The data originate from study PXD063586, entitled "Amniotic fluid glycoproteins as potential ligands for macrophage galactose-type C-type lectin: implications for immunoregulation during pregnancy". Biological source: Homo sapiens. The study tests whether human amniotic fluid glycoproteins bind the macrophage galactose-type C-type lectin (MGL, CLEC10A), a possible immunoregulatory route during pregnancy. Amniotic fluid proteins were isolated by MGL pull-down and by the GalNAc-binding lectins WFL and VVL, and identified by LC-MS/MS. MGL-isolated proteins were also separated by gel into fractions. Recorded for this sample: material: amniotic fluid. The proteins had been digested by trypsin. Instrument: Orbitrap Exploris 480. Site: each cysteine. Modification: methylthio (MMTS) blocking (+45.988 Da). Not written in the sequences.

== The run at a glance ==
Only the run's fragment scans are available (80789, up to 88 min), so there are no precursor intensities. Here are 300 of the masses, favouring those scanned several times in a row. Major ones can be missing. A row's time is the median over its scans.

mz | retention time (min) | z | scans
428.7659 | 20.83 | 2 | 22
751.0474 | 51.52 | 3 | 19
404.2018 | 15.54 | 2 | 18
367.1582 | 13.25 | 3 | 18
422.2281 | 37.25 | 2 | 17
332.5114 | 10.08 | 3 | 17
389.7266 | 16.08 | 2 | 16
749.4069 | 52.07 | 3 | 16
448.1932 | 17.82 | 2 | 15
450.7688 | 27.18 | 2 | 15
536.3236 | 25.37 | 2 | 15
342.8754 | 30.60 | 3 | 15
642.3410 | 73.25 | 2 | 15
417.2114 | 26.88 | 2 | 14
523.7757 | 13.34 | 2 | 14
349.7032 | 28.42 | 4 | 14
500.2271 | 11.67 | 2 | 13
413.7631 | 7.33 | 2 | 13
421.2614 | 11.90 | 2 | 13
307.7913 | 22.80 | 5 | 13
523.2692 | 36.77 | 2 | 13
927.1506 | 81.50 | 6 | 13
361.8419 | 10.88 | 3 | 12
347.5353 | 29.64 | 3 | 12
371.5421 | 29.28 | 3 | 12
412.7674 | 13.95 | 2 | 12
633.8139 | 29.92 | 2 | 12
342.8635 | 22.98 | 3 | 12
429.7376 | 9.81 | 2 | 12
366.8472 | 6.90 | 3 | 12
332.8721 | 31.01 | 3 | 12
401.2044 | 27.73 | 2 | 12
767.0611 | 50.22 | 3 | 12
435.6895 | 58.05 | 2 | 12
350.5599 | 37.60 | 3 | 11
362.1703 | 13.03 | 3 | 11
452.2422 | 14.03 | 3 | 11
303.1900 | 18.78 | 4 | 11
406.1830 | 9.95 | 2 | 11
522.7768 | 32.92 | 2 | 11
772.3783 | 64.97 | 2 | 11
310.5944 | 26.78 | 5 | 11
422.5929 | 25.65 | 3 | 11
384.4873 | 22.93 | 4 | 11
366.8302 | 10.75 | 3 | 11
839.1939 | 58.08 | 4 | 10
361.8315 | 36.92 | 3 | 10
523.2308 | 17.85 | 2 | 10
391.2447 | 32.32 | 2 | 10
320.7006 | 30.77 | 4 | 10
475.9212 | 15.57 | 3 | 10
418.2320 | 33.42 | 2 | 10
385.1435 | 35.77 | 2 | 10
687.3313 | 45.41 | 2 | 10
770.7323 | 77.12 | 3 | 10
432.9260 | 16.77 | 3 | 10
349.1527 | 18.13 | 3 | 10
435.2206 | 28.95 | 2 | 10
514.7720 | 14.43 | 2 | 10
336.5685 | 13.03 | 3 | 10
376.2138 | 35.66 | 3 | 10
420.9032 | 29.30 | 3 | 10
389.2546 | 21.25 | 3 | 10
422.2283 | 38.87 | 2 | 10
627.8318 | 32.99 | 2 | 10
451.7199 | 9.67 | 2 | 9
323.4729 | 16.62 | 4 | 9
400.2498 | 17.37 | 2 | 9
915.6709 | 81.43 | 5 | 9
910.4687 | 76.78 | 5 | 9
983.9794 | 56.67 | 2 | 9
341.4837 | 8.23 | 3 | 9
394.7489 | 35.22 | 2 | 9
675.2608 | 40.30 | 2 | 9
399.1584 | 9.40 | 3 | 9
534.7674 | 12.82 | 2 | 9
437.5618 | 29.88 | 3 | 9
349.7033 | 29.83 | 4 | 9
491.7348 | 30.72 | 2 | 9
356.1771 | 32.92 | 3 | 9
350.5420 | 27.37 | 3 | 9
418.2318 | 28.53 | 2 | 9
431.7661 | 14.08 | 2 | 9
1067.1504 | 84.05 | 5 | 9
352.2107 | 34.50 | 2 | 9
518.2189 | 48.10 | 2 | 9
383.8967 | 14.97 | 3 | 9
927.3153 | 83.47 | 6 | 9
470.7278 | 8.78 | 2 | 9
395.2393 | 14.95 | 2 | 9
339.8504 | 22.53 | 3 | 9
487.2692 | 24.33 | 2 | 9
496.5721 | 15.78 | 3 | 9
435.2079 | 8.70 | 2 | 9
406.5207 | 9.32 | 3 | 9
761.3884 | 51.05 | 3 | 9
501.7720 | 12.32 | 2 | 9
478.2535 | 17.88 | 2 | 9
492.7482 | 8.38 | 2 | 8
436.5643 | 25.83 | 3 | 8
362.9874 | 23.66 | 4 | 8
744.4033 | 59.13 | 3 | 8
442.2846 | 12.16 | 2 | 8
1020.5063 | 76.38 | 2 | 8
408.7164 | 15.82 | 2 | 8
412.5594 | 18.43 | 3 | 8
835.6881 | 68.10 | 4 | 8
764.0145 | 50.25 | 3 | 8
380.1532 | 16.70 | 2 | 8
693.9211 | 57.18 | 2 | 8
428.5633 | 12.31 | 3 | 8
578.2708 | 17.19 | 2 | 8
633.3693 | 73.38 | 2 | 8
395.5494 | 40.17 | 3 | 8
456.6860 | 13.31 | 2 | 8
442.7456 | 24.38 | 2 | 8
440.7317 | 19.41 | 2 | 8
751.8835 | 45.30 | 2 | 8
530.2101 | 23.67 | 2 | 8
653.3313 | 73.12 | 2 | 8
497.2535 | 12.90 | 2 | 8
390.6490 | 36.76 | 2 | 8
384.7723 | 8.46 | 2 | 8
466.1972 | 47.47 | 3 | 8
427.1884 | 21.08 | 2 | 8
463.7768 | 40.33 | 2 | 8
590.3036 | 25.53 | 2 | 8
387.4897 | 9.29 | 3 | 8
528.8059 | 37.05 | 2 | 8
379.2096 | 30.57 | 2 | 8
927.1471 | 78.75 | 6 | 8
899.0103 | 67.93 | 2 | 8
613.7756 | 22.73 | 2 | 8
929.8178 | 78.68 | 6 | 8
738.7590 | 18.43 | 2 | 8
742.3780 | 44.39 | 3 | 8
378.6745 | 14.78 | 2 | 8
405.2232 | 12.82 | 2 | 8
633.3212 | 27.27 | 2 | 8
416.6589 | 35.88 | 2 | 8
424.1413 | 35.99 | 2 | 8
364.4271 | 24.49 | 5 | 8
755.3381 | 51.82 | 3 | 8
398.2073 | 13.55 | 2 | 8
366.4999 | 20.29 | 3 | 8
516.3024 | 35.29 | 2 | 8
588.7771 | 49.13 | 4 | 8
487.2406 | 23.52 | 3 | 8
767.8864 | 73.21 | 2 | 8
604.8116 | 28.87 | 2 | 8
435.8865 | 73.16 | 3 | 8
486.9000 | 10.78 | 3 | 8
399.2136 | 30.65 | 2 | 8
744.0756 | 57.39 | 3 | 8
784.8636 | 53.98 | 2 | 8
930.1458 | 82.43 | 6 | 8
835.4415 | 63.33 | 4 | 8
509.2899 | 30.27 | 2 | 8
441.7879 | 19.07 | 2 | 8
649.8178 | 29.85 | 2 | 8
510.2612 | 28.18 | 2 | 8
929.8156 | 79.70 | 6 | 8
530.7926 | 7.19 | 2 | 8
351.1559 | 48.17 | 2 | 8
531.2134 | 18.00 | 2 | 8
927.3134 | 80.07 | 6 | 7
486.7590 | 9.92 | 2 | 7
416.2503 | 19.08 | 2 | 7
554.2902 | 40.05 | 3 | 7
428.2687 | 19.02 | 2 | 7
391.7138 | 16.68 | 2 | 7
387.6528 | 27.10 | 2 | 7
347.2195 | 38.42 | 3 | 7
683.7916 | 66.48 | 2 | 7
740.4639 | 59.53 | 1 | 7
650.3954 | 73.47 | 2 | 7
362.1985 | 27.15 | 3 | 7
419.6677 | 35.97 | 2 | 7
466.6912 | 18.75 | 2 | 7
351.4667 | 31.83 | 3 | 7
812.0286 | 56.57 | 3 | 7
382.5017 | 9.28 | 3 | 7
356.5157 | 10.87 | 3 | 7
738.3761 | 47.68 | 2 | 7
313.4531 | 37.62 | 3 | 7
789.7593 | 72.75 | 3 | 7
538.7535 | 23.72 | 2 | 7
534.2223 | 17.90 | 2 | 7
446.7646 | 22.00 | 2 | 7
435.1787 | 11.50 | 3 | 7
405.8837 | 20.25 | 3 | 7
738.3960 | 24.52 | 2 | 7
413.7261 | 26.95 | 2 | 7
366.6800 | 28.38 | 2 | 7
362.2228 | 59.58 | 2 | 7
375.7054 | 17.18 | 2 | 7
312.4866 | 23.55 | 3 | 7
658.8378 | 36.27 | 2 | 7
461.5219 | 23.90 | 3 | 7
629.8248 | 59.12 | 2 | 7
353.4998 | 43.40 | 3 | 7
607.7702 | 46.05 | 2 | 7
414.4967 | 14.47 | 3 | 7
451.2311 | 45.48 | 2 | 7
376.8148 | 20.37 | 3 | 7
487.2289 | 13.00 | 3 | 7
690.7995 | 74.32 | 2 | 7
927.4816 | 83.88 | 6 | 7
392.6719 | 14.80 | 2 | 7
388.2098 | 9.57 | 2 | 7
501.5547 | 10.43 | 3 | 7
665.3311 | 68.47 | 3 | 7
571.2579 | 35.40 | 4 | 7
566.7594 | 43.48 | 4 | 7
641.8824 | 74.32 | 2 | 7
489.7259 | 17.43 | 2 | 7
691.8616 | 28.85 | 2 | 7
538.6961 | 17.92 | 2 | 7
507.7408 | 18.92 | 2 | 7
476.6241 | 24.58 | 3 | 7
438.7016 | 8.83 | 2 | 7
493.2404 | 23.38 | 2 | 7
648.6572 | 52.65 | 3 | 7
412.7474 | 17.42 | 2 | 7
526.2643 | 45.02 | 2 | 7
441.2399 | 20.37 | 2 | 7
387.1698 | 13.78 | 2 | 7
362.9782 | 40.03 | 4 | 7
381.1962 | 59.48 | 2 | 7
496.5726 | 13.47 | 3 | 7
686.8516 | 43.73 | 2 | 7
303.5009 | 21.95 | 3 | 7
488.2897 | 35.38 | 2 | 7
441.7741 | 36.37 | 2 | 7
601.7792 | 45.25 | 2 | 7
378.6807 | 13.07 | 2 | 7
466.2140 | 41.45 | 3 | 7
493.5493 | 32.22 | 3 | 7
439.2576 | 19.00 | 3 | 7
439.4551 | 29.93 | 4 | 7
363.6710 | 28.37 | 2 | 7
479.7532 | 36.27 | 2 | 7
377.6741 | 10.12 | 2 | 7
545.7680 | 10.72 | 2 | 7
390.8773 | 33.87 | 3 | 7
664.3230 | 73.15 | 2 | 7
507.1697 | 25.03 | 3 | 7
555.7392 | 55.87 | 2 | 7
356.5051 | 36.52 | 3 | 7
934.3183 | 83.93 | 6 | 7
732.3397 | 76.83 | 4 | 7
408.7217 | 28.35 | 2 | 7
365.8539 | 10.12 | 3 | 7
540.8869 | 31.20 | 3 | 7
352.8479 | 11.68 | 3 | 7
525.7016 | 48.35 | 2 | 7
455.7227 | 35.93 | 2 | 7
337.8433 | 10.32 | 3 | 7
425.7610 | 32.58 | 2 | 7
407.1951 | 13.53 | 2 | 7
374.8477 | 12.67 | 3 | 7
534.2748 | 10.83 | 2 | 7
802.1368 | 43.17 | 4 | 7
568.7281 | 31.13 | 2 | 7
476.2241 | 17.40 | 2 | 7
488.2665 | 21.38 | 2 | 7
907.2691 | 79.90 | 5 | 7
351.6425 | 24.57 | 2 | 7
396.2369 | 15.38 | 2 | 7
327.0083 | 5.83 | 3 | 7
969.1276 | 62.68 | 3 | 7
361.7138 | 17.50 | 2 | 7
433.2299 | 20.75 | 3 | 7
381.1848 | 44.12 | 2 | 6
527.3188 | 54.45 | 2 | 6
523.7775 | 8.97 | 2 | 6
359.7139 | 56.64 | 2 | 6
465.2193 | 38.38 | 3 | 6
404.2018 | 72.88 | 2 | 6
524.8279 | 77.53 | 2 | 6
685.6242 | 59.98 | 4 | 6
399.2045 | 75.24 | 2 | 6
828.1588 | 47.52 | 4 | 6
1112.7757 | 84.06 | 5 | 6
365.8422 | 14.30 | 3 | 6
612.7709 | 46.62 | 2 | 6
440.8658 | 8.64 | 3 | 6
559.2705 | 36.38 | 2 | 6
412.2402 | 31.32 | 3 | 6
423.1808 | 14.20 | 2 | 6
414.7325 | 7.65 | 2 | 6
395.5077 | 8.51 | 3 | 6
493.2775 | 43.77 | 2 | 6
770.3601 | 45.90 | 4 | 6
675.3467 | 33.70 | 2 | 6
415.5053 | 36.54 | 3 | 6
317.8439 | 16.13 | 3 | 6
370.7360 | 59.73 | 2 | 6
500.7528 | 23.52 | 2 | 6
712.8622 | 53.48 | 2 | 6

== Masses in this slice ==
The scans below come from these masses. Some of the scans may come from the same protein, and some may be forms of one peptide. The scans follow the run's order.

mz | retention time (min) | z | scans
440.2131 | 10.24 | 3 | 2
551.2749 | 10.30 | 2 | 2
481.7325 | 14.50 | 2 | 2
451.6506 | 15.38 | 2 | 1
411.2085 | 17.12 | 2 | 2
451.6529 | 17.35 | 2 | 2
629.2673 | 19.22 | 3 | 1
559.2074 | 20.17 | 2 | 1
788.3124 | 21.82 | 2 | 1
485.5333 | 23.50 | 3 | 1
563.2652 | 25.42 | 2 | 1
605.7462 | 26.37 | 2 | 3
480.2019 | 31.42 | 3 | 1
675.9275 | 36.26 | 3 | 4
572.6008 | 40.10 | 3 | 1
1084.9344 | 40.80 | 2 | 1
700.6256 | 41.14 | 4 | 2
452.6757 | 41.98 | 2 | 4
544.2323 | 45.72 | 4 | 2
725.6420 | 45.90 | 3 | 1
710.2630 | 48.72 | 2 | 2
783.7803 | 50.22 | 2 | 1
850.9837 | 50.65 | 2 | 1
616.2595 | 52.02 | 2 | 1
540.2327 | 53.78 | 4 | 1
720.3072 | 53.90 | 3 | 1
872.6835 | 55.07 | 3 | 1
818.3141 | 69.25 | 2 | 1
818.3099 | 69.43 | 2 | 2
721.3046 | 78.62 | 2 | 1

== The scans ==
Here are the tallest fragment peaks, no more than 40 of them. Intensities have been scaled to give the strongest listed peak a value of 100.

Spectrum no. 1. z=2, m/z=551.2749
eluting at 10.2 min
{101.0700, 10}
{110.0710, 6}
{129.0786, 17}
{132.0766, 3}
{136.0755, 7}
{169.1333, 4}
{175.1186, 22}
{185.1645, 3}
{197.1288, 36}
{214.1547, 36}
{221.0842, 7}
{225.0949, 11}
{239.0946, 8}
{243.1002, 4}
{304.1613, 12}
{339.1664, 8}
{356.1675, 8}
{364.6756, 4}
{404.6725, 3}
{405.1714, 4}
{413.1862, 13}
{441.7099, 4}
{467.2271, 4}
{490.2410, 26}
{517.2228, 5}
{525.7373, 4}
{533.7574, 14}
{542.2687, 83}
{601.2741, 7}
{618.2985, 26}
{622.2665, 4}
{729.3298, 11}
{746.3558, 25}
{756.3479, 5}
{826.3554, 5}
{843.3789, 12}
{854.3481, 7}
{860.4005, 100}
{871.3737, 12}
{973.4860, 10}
Candidates:
1) QINQQWER	0.99
Ion assignments: 175.12 = y1, 304.16 = y2, 490.24 = y3, 618.30 = y4, 746.36 = y5, 860.40 = y6, 973.49 = y7, 601.27 = y4-NH3, 729.33 = y5-NH3, 364.68 = y5-H2O^2, 843.38 = y6-NH3, 339.17 = b3-NH3, 467.23 = b4-NH3, 101.07 = a1, 214.15 = a2, 542.27 = prec-H2O^2

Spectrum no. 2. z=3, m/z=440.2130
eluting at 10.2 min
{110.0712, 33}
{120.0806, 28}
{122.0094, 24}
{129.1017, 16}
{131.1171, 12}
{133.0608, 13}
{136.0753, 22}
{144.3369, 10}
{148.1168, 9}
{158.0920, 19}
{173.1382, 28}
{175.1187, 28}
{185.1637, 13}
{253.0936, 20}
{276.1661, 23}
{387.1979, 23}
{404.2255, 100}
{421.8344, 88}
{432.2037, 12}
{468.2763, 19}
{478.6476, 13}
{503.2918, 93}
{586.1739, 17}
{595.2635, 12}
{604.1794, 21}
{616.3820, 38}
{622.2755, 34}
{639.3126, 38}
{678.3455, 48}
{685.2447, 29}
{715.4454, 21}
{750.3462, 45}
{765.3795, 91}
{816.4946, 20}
Candidates:
1) CTDHTVLVQTR	0.99
Ion assignments: 175.12 = y1, 276.17 = y2, 404.23 = y3, 503.29 = y4, 616.38 = y5, 715.45 = y6, 816.49 = y7, 604.18 = b5, 158.09 = y1-NH3, 387.20 = y3-NH3, 468.28 = y8-H2O^2, 586.17 = b5-H2O, 685.24 = b6-H2O, 122.01 = a1, 253.09 = int(DH), 110.07 = Imm-H

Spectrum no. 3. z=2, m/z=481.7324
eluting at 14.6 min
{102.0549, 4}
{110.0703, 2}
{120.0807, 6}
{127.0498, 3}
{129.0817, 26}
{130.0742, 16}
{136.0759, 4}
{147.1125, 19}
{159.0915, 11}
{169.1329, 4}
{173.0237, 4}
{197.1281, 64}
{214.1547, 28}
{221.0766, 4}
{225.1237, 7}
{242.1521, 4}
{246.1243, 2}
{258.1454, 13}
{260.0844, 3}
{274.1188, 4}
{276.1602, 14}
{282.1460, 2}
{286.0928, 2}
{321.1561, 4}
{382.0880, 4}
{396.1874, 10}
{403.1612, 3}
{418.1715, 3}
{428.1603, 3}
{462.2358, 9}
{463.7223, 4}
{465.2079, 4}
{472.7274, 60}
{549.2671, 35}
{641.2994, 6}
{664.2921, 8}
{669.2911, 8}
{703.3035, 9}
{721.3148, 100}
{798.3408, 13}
Candidates:
1) QIGDSWEK	0.99
Ion assignments: 147.11 = y1, 276.16 = y2, 462.24 = y3, 549.27 = y4, 664.29 = y5, 721.31 = y6, 242.15 = b2, 258.15 = y2-H2O, 703.30 = y6-H2O, 225.12 = b2-NH3, 282.15 = b3-NH3, 396.19 = b4-H2O, 669.29 = b6-H2O, 798.34 = b7-H2O, 214.15 = a2, 472.73 = prec-H2O^2, 246.12 = int(SW-CO), 274.12 = int(SW), 403.16 = int(SWE), 102.05 = Imm-E, 159.09 = Imm-W

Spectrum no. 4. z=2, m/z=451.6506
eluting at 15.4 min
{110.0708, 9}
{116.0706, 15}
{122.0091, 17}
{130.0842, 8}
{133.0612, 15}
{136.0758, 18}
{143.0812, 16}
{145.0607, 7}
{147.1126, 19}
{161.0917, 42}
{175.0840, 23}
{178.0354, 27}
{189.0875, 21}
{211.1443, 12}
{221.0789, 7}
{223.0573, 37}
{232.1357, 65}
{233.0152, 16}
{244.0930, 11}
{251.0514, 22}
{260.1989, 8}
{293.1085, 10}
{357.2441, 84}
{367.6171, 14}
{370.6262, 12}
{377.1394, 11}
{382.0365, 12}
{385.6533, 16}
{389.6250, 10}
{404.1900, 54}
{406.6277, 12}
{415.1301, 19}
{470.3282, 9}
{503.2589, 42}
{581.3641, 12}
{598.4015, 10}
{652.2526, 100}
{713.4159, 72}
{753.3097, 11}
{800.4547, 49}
Candidates:
1) CTCVGN(+0.98)GR	0.98
Ion assignments: 404.19 = y4, 503.26 = y5, 652.25 = y6, 753.31 = y7, 251.05 = b2, 382.04 = b3-H2O, 122.01 = a1, 223.06 = a2

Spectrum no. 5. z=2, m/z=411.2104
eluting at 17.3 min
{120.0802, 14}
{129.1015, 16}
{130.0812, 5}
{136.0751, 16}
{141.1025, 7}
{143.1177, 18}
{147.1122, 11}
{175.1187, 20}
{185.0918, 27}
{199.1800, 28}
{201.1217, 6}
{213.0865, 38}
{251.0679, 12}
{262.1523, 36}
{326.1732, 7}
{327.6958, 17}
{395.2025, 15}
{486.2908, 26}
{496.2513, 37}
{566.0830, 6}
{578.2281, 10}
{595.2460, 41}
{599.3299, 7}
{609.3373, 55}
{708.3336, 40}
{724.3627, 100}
Candidates:
1) PDITGYR	0.99
Ion assignments: 175.12 = y1, 395.20 = y3, 496.25 = y4, 609.34 = y5, 724.36 = y6, 213.09 = b2, 326.17 = b3, 185.09 = a2, 136.08 = Imm-Y

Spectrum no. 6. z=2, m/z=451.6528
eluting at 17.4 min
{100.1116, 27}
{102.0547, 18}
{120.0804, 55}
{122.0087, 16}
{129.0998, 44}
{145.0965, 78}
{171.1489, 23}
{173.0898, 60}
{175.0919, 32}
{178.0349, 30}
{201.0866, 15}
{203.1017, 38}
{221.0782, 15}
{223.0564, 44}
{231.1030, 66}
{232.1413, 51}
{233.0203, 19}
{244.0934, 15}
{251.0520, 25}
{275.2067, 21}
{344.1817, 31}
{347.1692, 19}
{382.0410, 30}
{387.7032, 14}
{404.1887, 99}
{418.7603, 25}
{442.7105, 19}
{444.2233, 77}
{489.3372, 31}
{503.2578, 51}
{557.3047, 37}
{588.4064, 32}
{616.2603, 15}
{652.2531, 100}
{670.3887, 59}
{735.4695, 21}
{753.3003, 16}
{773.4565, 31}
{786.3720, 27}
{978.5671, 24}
Same precursor as scan 4, but 2 min later. The peaks in common include that scan's b2, y4, y5, y6 and y7.
Candidates:
1) CTCVGN(+0.98)GR	0.99
Ion assignments: 232.14 = y2, 347.17 = y3, 404.19 = y4, 503.26 = y5, 652.25 = y6, 753.30 = y7, 251.05 = b2, 382.04 = b3-H2O, 122.01 = a1, 223.06 = a2

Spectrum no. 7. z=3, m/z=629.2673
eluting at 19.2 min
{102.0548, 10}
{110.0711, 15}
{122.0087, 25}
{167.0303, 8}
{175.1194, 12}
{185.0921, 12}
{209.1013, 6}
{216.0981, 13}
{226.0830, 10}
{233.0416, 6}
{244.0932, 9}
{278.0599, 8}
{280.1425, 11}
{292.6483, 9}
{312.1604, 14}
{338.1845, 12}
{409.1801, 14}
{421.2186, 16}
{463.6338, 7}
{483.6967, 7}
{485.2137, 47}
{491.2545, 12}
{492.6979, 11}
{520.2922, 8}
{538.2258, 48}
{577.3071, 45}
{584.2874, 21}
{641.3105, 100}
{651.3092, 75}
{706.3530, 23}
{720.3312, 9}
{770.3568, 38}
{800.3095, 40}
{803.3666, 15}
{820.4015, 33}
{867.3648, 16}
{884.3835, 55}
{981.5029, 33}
Candidates:
1) AAHEEICTTNEGVM(+15.99)YR	0.99
Ion assignments: 175.12 = y1, 338.18 = y2, 485.21 = y3, 584.29 = y4, 292.65 = y4^2, 641.31 = y5, 770.36 = y6, 884.38 = y7, 280.14 = b3, 409.18 = b4, 538.23 = b5, 651.31 = b6, 800.31 = b7, 421.22 = y3-CH4SO, 520.29 = y4-CH4SO, 577.31 = y5-CH4SO, 706.35 = y6-CH4SO, 820.40 = y7-CH4SO, 867.36 = y7-NH3, 492.70 = b9-H2O^2, 216.10 = int(TN), 226.08 = int(NE-H2O), 244.09 = int(NE), 102.05 = Imm-E, 110.07 = Imm-H

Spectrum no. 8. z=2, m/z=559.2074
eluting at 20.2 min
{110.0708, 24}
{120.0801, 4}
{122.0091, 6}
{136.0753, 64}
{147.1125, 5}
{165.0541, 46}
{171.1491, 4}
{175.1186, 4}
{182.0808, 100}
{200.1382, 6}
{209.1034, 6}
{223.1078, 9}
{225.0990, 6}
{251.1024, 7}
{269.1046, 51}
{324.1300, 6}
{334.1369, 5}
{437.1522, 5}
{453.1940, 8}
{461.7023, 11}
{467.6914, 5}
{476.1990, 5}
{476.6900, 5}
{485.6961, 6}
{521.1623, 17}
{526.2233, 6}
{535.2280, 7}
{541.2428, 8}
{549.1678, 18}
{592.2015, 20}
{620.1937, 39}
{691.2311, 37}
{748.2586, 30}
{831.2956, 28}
Candidates:
1) CFDHAAGTSY	0.99
Ion assignments: 182.08 = y1, 620.19 = b5, 691.23 = b6, 748.26 = b7, 251.10 = y2-H2O, 831.30 = b8-H2O, 122.01 = a1, 592.20 = a5, 209.10 = int(HA), 324.13 = int(DHA), 110.07 = Imm-H, 120.08 = Imm-F, 136.08 = Imm-Y

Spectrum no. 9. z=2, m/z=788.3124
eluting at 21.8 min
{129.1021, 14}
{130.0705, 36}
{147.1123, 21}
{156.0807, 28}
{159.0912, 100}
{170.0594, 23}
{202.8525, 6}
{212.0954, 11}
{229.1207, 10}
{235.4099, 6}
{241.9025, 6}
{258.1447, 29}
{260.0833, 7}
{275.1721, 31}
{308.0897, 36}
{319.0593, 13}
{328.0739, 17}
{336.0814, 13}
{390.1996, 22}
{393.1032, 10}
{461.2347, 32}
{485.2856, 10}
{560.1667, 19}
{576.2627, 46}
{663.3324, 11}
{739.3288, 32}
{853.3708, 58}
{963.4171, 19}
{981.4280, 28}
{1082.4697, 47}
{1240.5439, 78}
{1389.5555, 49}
Candidates:
1) WCGTTQNYDADQK	0.99
Ion assignments: 147.11 = y1, 275.17 = y2, 390.20 = y3, 461.23 = y4, 576.26 = y5, 739.33 = y6, 853.37 = y7, 981.43 = y8, 1082.47 = y9, 1240.54 = y11, 1389.56 = y12, 336.08 = b2, 393.10 = b3, 129.10 = y1-H2O, 258.14 = y2-NH3, 963.42 = y8-H2O, 308.09 = a2, 159.09 = Imm-W

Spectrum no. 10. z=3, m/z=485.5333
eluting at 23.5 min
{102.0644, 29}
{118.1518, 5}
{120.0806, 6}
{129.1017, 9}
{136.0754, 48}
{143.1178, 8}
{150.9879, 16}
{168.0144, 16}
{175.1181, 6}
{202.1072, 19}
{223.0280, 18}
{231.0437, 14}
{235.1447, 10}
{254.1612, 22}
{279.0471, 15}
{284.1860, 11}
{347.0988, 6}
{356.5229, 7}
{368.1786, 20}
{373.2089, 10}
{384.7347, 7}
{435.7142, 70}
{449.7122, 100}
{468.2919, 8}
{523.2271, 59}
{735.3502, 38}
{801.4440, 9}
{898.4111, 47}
Candidates:
1) RPHETGGYM(+15.99)LEC	0.85
Ion assignments: 168.01 = y1, 254.16 = b2, 735.35 = b7, 368.18 = b7^2, 898.41 = b8, 449.71 = b8^2, 523.23 = b9^2, 279.05 = y2-H2O, 373.21 = b3-H2O, 136.08 = Imm-Y

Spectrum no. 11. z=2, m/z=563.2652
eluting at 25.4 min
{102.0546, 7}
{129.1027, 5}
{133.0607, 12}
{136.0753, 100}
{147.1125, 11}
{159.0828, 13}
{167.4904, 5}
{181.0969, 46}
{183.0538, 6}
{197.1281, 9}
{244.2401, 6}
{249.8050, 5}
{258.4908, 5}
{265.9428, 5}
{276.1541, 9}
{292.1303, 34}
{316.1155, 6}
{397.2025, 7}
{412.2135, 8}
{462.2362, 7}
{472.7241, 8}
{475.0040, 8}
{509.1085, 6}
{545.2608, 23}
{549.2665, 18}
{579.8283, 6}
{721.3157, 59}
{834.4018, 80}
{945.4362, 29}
Against scan 3, this peptide measures about 163.07 Da heavier. Shared peaks include scan 3's y1, y2, y4 and y6.
Candidates:
1) YQIGDSWEK	0.99
Ion assignments: 147.11 = y1, 276.15 = y2, 549.27 = y4, 721.32 = y6, 834.40 = y7, 292.13 = b2, 462.24 = b4, 129.10 = y1-H2O, 945.44 = y8-NH3, 472.72 = y8-H2O^2, 102.05 = Imm-E, 136.08 = Imm-Y

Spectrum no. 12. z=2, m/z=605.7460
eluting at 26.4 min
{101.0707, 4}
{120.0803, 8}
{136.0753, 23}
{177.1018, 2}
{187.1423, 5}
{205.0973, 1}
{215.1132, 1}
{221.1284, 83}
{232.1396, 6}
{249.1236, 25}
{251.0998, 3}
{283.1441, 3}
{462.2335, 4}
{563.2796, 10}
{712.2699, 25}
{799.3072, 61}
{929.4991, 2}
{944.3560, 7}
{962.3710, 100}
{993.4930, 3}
Candidates:
1) TFYSCTTEGR	0.99
Ion assignments: 232.14 = y2, 462.23 = y4, 563.28 = y5, 712.27 = y6, 799.31 = y7, 962.37 = y8, 249.12 = b2, 215.11 = y2-NH3, 944.36 = y8-H2O, 221.13 = a2, 120.08 = Imm-F, 136.08 = Imm-Y

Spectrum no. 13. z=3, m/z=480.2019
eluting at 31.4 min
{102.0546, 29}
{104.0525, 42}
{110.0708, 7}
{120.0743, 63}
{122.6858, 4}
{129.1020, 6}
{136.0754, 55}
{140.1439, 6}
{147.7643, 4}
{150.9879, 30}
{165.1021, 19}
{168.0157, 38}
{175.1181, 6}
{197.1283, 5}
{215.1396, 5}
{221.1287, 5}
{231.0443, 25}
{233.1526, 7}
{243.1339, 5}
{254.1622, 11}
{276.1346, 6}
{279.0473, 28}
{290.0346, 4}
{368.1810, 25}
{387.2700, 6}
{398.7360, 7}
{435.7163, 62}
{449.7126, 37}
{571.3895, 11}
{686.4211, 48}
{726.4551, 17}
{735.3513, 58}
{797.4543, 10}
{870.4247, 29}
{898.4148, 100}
Relative to scan 10, the neutral mass is about 15.99 Da lighter. Shared peaks include scan 10's b2, b7, b7^2, b8, b8^2 and y1.
Candidates:
1) RPHETGGYMLEC	0.75
Ion assignments: 168.02 = y1, 254.16 = b2, 735.35 = b7, 368.18 = b7^2, 898.41 = b8, 449.71 = b8^2, 279.05 = y2-H2O, 870.42 = a8, 215.14 = int(LE-CO), 243.13 = int(LE), 102.05 = Imm-E, 104.05 = Imm-M, 110.07 = Imm-H, 136.08 = Imm-Y

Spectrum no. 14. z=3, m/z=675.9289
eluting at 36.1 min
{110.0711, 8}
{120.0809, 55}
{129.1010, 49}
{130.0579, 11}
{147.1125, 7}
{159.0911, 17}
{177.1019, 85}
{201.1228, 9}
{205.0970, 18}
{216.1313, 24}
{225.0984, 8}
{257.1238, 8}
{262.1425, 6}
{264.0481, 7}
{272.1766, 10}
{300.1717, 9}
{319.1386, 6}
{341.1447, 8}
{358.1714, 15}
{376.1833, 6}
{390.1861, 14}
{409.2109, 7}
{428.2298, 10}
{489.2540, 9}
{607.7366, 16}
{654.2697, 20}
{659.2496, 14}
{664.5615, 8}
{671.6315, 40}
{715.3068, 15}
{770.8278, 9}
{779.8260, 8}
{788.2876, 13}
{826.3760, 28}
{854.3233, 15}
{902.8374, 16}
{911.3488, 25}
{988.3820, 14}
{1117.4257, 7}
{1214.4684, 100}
Candidates:
1) GFNCESKPEAEETCFDK	0.99
Ion assignments: 147.11 = y1, 262.14 = y2, 409.21 = y3, 659.25 = y5, 788.29 = y6, 988.38 = y8, 1117.43 = y9, 1214.47 = y10, 607.74 = y10^2, 715.31 = y12^2, 779.83 = y13^2, 854.32 = y14^2, 911.35 = y15^2, 205.10 = b2, 319.14 = b3, 129.10 = y1-H2O, 770.83 = y13-H2O^2, 902.84 = y15-NH3^2, 177.10 = a2, 264.05 = int(NC), 120.08 = Imm-F

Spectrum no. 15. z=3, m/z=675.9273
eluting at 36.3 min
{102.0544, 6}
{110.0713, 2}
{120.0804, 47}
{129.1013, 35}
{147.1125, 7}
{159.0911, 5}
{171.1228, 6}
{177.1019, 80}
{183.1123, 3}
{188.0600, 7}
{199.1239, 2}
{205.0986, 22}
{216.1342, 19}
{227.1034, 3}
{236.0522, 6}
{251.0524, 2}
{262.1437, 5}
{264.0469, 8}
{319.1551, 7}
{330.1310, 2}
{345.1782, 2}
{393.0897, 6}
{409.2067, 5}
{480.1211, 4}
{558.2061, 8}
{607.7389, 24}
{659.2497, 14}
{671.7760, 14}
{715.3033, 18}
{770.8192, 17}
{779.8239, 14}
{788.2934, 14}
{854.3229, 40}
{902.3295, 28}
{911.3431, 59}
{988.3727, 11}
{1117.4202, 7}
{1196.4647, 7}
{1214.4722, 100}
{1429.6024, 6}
The same precursor as scan 14 and at about the same time. Recurring here: scan 14's y8, y9, y10, y10^2, y12^2, y13^2, y14^2 and y15^2.
Candidates:
1) GFNCESKPEAEETCFDK	0.99
Ion assignments: 147.11 = y1, 262.14 = y2, 409.21 = y3, 558.21 = y4, 659.25 = y5, 330.13 = y5^2, 788.29 = y6, 988.37 = y8, 1117.42 = y9, 1214.47 = y10, 607.74 = y10^2, 671.78 = y11^2, 1429.60 = y12, 715.30 = y12^2, 779.82 = y13^2, 854.32 = y14^2, 911.34 = y15^2, 205.10 = b2, 129.10 = y1-H2O, 1196.46 = y10-H2O, 770.82 = y13-H2O^2, 902.33 = y15-H2O^2, 177.10 = a2, 216.13 = int(SK), 227.10 = int(PE), 236.05 = int(NC-CO), 251.05 = int(TC), 264.05 = int(NC), 345.18 = int(ESK), 393.09 = int(NCE), 480.12 = int(NCES), 102.05 = Imm-E, 120.08 = Imm-F

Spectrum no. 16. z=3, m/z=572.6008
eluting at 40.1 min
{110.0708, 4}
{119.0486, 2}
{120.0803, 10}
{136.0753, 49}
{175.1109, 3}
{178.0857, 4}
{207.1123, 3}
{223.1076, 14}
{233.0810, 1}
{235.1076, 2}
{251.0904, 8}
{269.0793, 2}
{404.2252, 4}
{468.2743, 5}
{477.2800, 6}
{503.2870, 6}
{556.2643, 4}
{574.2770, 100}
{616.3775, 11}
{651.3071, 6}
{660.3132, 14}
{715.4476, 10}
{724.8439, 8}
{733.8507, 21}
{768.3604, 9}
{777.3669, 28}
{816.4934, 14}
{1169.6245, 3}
Relative to scan 2, the neutral mass is about 397.16 Da heavier. Recurring here: that scan's y3, y5, y6 and y7.
Candidates:
1) YSFCTDHTVLVQTR	0.99
Ion assignments: 404.23 = y3, 616.38 = y5, 715.45 = y6, 816.49 = y7, 477.28 = y8^2, 1169.62 = y10, 468.27 = y8-H2O^2, 651.31 = y11-NH3^2, 223.11 = a2, 207.11 = int(SF-CO), 235.11 = int(SF), 110.07 = Imm-H, 120.08 = Imm-F, 136.08 = Imm-Y

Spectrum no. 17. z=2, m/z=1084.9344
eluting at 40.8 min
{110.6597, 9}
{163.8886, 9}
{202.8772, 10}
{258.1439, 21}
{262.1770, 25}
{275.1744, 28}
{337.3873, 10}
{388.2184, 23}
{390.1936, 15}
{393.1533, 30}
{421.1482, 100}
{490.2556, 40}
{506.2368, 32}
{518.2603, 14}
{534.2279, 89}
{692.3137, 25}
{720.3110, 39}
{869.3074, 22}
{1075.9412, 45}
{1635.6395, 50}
Candidates:
1) (-17.03)-QDGHLWCSTTSNYEQDQK	0.90
Ion assignments: 275.17 = y2, 390.19 = y3, 518.26 = y4, 1635.64 = y13, 421.15 = b4, 534.23 = b5, 720.31 = b6, 869.31 = b7, 258.14 = y2-NH3, 393.15 = a4, 506.24 = a5, 692.31 = a6, 1075.94 = prec-H2O^2

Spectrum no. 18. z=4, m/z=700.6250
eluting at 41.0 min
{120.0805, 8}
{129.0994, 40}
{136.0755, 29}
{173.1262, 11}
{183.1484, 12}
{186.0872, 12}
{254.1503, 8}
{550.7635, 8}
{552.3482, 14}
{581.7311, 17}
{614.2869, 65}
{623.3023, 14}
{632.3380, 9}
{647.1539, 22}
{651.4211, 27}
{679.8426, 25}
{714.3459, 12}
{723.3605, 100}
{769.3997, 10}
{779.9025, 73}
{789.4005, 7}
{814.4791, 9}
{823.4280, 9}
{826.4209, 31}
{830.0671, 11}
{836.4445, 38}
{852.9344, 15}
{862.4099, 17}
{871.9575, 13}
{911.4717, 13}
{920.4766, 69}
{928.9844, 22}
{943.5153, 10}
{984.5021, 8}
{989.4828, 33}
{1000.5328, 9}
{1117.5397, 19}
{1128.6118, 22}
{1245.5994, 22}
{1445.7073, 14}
Candidates:
1) GLKPGVVYEGQLISIQQYGHQEVTR	0.99
Ion assignments: 632.34 = y5, 769.40 = y6, 826.42 = y7, 989.48 = y8, 1117.54 = y9, 1245.60 = y10, 623.30 = y10^2, 679.84 = y11^2, 1445.71 = y12, 723.36 = y12^2, 779.90 = y13^2, 836.44 = y14^2, 928.98 = y16^2, 552.35 = b6, 651.42 = b7, 814.48 = b8, 943.52 = b9, 1000.53 = b10, 1128.61 = b11, 550.76 = y9-NH3^2, 614.29 = y10-H2O^2, 714.35 = y12-H2O^2, 920.48 = y16-NH3^2, 984.50 = y17-H2O^2, 186.09 = int(GQ), 254.15 = int(PGV), 136.08 = Imm-Y

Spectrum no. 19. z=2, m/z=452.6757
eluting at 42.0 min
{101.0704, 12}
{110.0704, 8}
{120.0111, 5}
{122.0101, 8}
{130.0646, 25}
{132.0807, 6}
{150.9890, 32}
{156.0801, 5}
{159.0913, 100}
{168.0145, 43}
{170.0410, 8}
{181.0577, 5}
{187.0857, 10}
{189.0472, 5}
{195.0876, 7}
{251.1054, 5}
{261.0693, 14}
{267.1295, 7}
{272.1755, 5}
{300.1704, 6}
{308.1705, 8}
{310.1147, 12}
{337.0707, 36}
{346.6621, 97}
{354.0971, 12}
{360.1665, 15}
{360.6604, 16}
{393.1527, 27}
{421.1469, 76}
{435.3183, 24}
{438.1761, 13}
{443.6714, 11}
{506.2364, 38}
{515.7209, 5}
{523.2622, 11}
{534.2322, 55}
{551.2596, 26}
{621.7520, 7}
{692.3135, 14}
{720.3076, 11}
Candidates:
1) QDGHLWC	0.85
Ion assignments: 168.01 = y1, 354.10 = y2, 438.18 = b4, 551.26 = b5, 421.15 = b4-NH3, 534.23 = b5-NH3, 267.13 = b5-H2O^2, 720.31 = b6-NH3, 360.17 = b6-H2O^2, 360.66 = b6-NH3^2, 101.07 = a1, 523.26 = a5, 443.67 = prec-H2O^2, 195.09 = int(GH), 272.18 = int(LW-CO), 300.17 = int(LW), 308.17 = int(GHL), 310.11 = int(DGH), 110.07 = Imm-H, 159.09 = Imm-W

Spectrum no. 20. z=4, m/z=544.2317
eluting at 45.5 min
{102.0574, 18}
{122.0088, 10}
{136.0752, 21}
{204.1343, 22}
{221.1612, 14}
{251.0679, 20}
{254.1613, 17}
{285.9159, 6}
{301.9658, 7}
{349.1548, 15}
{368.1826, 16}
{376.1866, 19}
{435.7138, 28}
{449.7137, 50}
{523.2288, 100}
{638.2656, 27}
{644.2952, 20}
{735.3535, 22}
Candidates:
1) RPHETGGYM(+15.99)LECVCLGN(+0.98)GK selected as M+1	0.75
Ion assignments: 204.13 = y2, 376.19 = y4, 638.27 = y6, 254.16 = b2, 735.35 = b7, 368.18 = b7^2, 449.71 = b8^2, 523.23 = b9^2, 349.15 = b9^3, 644.30 = b11^2, 136.08 = Imm-Y

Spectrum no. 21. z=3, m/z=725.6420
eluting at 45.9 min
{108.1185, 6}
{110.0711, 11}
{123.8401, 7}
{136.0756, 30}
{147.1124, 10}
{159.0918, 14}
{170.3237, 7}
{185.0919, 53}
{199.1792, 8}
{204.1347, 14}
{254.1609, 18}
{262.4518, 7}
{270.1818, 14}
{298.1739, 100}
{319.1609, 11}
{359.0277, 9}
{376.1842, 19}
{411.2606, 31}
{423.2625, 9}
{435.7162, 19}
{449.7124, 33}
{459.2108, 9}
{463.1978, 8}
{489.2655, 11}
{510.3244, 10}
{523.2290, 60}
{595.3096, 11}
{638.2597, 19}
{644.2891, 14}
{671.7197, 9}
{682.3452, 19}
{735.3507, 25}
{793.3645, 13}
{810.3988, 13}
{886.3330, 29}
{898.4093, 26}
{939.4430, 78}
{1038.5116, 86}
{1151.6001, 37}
Candidates:
1) RPHETGGYM(+15.99)LECVCLGN(+0.98)GK selected as M+2	0.80
Ion assignments: 147.11 = y1, 204.13 = y2, 319.16 = y3, 376.18 = y4, 489.27 = y5, 638.26 = y6, 886.33 = y8, 254.16 = b2, 735.35 = b7, 898.41 = b8, 449.71 = b8^2, 523.23 = b9^2, 644.29 = b11^2, 110.07 = Imm-H, 136.08 = Imm-Y

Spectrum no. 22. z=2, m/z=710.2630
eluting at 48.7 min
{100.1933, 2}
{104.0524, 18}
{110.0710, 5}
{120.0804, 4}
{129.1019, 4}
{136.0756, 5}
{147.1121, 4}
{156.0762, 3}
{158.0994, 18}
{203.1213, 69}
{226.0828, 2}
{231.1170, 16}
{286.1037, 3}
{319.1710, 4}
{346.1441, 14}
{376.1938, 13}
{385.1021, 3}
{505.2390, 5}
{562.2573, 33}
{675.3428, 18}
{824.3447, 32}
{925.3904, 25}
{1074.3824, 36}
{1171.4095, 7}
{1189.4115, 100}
Candidates:
1) MVDCTCLGEGSGR	0.99
Ion assignments: 319.17 = y3, 376.19 = y4, 505.24 = y5, 562.26 = y6, 675.34 = y7, 824.34 = y8, 925.39 = y9, 1074.38 = y10, 1189.41 = y11, 231.12 = b2, 346.14 = b3, 1171.41 = y11-H2O, 203.12 = a2, 104.05 = Imm-M

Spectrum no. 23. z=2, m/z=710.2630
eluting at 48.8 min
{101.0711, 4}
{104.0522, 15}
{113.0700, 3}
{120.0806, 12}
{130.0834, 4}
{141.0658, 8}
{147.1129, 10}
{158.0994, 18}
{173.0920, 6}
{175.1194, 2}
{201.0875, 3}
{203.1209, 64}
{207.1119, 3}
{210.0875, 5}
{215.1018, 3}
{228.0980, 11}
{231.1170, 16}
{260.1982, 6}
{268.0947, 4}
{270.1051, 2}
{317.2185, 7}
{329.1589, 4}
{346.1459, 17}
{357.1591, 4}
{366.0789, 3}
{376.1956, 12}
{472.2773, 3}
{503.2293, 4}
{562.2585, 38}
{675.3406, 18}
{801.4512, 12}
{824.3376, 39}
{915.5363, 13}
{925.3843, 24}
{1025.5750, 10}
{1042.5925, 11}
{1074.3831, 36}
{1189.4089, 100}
Same precursor as scan 22 and at about the same time. Shared peaks include scan 22's b3, y4, y6, y7, y8, y9, y10 and y11.
Candidates:
1) MVDCTCLGEGSGR	0.99
Ion assignments: 175.12 = y1, 376.20 = y4, 562.26 = y6, 675.34 = y7, 824.34 = y8, 925.38 = y9, 1074.38 = y10, 1189.41 = y11, 231.12 = b2, 346.15 = b3, 203.12 = a2, 215.10 = int(VD), 366.08 = int(DCT), 104.05 = Imm-M

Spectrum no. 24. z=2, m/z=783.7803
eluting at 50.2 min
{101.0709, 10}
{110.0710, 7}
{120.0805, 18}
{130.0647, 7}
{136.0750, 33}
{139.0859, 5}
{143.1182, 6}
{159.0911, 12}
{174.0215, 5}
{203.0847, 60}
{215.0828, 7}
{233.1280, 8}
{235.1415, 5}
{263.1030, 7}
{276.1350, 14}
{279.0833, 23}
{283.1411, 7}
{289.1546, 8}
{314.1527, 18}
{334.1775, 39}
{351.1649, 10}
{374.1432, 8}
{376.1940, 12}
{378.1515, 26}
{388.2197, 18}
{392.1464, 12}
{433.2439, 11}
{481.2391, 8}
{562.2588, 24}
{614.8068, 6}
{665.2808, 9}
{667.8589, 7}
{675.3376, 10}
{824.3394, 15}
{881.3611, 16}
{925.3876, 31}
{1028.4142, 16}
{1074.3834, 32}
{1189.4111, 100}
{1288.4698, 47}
Against scan 22, this peptide measures about 147.03 Da heavier. The peaks in common include that scan's y4, y6, y7, y8, y9, y10 and y11. Moved by the same mass: that scan's b2 to 378.15 (b3 here).
Candidates:
1) MM(+15.99)VDCTCLGEGSGR	0.55
2) M(+15.99)MVDCTCLGEGSGR	0.45
Positional isomers that this scan does not fully resolve.
Ion assignments, taking the likeliest candidate: 376.19 = y4, 562.26 = y6, 675.34 = y7, 824.34 = y8, 925.39 = y9, 1074.38 = y10, 1189.41 = y11, 1288.47 = y12, 279.08 = b2, 378.15 = b3, 215.08 = b2-CH4SO, 314.15 = b3-CH4SO

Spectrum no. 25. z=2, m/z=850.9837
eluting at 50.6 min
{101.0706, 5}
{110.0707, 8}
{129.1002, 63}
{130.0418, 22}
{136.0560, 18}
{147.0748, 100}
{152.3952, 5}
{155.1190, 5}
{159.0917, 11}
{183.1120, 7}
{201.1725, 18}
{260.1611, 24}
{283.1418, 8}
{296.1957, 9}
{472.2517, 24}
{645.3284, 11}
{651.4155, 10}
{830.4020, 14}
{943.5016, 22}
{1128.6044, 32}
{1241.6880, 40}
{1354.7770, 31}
Candidates:
1) GLKPGVVYEGQLISIQ	0.90
Ion assignments: 147.07 = y1, 260.16 = y2, 651.42 = b7, 1128.60 = b11, 1241.69 = b12, 1354.78 = b13, 645.33 = int(PGVVYE), 101.07 = Imm-Q

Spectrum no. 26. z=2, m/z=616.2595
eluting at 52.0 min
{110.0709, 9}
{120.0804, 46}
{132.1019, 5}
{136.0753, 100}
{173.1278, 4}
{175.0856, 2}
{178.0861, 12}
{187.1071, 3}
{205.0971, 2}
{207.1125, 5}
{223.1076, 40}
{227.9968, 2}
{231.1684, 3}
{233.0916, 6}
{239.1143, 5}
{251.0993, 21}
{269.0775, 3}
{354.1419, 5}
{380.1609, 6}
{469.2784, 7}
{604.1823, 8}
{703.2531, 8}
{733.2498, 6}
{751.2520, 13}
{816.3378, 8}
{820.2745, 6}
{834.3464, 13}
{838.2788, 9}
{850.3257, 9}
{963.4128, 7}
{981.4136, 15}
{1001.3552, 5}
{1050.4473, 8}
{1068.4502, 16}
Candidates:
1) YSFCTDHTVL	0.99
Ion assignments: 132.10 = y1, 231.17 = y2, 469.28 = y4, 834.35 = y7, 981.41 = y8, 1068.45 = y9, 251.10 = b2, 1001.36 = b8, 816.34 = y7-H2O, 963.41 = y8-H2O, 1050.45 = y9-H2O, 233.09 = b2-H2O, 380.16 = b3-H2O, 223.11 = a2, 239.11 = int(HT), 354.14 = int(TDH), 110.07 = Imm-H, 120.08 = Imm-F, 136.08 = Imm-Y

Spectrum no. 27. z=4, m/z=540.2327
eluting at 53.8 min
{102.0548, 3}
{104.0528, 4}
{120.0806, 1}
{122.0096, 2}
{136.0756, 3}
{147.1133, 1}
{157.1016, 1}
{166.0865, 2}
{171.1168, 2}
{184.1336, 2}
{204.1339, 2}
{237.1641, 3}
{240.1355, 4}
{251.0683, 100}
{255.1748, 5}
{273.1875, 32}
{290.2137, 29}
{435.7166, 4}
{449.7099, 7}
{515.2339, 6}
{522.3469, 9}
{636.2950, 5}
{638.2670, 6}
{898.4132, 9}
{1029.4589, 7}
Candidates:
1) RPHETGGYMLECVCLGN(+0.98)GK selected as M+1	0.85
Ion assignments: 147.11 = y1, 204.13 = y2, 638.27 = y6, 898.41 = b8, 449.71 = b8^2, 1029.46 = b9, 515.23 = b9^2, 636.30 = b11^2, 102.05 = Imm-E, 104.05 = Imm-M, 136.08 = Imm-Y

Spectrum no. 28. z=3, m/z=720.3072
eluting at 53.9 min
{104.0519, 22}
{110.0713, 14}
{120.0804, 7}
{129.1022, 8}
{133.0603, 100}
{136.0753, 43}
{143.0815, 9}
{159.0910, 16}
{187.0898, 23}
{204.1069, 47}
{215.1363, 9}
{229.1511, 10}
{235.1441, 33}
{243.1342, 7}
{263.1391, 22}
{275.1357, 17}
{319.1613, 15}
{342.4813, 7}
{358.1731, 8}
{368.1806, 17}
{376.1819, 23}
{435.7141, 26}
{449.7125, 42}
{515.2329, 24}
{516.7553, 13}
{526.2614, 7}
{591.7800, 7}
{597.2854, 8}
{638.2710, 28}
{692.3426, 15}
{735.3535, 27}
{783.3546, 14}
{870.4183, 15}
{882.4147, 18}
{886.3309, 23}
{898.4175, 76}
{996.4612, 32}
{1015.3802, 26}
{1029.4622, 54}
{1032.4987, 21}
Candidates:
1) RPHETGGYMLECVCLGN(+0.98)GK selected as M+2	0.40
Ion assignments: 319.16 = y3, 376.18 = y4, 638.27 = y6, 886.33 = y8, 1015.38 = y9, 735.35 = b7, 368.18 = b7^2, 898.42 = b8, 449.71 = b8^2, 1029.46 = b9, 515.23 = b9^2, 129.10 = y1-H2O, 358.17 = y4-H2O, 870.42 = a8, 243.13 = int(LE), 104.05 = Imm-M, 110.07 = Imm-H, 136.08 = Imm-Y

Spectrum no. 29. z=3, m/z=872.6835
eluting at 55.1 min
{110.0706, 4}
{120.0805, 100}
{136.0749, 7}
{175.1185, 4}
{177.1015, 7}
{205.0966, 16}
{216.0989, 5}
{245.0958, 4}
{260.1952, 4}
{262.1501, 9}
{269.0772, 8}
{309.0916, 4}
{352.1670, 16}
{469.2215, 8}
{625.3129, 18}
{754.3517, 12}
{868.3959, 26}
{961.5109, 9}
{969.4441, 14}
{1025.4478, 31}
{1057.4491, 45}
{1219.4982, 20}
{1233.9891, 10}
Candidates:
1) FGFCPM(+15.99)AAHEEICTTNEGVMYR selected as M+2	0.98
Ion assignments: 175.12 = y1, 469.22 = y3, 625.31 = y5, 754.35 = y6, 868.40 = y7, 969.44 = y8, 1219.50 = y10, 1057.45 = y18^2, 1233.99 = y21^2, 205.10 = b2, 352.17 = b3, 1025.45 = y18-CH4SO^2, 177.10 = a2, 216.10 = int(TN), 245.10 = int(PM(+15.99)), 110.07 = Imm-H, 120.08 = Imm-F, 136.07 = Imm-Y

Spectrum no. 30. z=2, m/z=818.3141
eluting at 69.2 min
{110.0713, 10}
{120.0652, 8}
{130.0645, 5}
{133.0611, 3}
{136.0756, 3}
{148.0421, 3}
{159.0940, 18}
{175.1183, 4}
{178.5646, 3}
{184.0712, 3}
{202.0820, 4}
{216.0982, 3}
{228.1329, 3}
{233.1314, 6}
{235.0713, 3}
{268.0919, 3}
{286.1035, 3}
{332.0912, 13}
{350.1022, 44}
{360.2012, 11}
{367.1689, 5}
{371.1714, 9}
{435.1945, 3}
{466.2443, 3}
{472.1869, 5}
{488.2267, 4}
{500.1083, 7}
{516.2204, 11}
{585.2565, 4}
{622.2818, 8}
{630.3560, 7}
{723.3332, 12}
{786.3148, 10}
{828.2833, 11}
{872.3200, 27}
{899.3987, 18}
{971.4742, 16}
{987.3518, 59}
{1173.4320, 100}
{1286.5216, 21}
Candidates:
1) DSM(+15.99)IWDCTCIGAGR	0.90
Ion assignments: 175.12 = y1, 360.20 = y4, 622.28 = y6, 723.33 = y7, 872.32 = y8, 987.35 = y9, 1173.43 = y10, 1286.52 = y11, 350.10 = b3, 286.10 = b3-CH4SO, 332.09 = b3-H2O, 786.31 = prec-CH4SO^2, 159.09 = Imm-W

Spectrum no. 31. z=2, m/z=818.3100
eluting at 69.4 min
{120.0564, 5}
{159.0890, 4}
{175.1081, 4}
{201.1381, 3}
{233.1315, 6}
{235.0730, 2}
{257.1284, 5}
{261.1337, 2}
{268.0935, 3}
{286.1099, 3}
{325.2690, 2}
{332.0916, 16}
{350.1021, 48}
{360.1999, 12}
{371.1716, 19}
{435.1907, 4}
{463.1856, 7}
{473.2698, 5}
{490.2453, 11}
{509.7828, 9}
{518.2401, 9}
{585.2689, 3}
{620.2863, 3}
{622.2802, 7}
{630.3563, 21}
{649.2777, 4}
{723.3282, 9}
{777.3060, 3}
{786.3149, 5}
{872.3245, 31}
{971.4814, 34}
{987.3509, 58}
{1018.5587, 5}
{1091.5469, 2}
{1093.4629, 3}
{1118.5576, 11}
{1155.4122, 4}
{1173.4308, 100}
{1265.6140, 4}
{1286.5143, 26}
Same precursor as scan 30 and at about the same time. The peaks in common include scan 30's b3, y4, y6, y7, y8, y9, y10 and y11.
Candidates:
1) DSM(+15.99)IWDCTCIGAGR	0.99
Ion assignments: 360.20 = y4, 622.28 = y6, 723.33 = y7, 872.32 = y8, 987.35 = y9, 1173.43 = y10, 1286.51 = y11, 350.10 = b3, 463.19 = b4, 1155.41 = y10-H2O, 332.09 = b3-H2O, 585.27 = b5-CH4SO, 435.19 = a4, 786.31 = prec-CH4SO^2, 235.07 = int(SM(+15.99)), 159.09 = Imm-W

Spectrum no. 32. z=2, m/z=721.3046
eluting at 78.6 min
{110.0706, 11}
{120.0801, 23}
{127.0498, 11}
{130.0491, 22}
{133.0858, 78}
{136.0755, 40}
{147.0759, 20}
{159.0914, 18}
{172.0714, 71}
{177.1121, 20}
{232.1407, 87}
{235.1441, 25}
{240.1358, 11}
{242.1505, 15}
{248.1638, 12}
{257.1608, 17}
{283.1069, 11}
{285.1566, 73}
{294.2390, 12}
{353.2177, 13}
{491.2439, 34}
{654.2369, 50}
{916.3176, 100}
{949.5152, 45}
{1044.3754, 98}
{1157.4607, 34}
Candidates:
1) GNLLQCICTGN(+0.98)GR	0.98
Ion assignments: 232.14 = y2, 654.24 = y6, 916.32 = y8, 1044.38 = y9, 1157.46 = y10, 172.07 = b2, 285.16 = b3, 257.16 = a3, 242.15 = int(LQ)

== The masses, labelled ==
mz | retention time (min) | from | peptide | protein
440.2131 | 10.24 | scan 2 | CTDHTVLVQTR | FN1
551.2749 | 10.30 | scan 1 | QINQQWER | FN1
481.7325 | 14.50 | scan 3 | QIGDSWEK | FN1
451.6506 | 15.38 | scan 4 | CTCVGN(+0.98)GR | FN1
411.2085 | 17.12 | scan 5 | PDITGYR | FN1
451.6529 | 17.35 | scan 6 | CTCVGN(+0.98)GR | FN1
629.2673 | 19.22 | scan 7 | AAHEEICTTNEGVM(+15.99)YR | FN1
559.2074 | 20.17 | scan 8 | CFDHAAGTSY | FN1
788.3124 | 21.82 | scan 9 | WCGTTQNYDADQK | FN1
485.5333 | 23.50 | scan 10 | RPHETGGYM(+15.99)LEC | FN1
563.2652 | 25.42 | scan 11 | YQIGDSWEK | FN1
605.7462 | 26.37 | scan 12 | TFYSCTTEGR | FN1
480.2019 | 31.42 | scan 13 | RPHETGGYMLEC (uncertain) | FN1, if the peptide is right
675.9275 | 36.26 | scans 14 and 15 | GFNCESKPEAEETCFDK | FN1
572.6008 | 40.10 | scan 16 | YSFCTDHTVLVQTR | FN1
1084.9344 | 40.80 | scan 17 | (-17.03)-QDGHLWCSTTSNYEQDQK | FN1
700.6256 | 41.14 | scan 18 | GLKPGVVYEGQLISIQQYGHQEVTR | FN1
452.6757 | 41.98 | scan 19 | QDGHLWC | FN1
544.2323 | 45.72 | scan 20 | RPHETGGYM(+15.99)LECVCLGN(+0.98)GK selected as M+1 (uncertain) | FN1, if the peptide is right
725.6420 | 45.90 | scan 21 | RPHETGGYM(+15.99)LECVCLGN(+0.98)GK selected as M+2 (uncertain) | FN1, if the peptide is right
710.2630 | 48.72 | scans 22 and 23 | MVDCTCLGEGSGR | FN1
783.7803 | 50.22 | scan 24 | MM(+15.99)VDCTCLGEGSGR (site uncertain) | FN1
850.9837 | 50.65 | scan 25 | GLKPGVVYEGQLISIQ | FN1
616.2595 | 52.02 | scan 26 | YSFCTDHTVL | FN1
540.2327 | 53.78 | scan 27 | RPHETGGYMLECVCLGN(+0.98)GK selected as M+1 | FN1
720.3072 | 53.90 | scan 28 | RPHETGGYMLECVCLGN(+0.98)GK selected as M+2 (only a guess) | FN1, if the peptide is right
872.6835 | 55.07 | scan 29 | FGFCPM(+15.99)AAHEEICTTNEGVMYR selected as M+2 | FN1
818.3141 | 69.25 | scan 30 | DSM(+15.99)IWDCTCIGAGR | FN1
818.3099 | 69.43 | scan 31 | DSM(+15.99)IWDCTCIGAGR | FN1
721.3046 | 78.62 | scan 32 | GNLLQCICTGN(+0.98)GR | FN1

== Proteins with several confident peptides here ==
- Scans 1, 2, 3, 4, 5, 6, 7, 8, 9, 10, 11, 12, 14, 15, 16, 17, 18, 19, 22, 23, 24, 25, 26, 27, 29, 30, 31 and 32: 24 peptides of Fibronectin (FN1, P02751). These scans cover residues 60-67, 84-100, 117-130, 156-174, 186-195, 209-222, 253-265, 370-411, 445-479, 496-503, 570-578, 670-694 and 1201-1207 of its 2477 residues. Scans 13, 20, 21 and 28 may belong here too.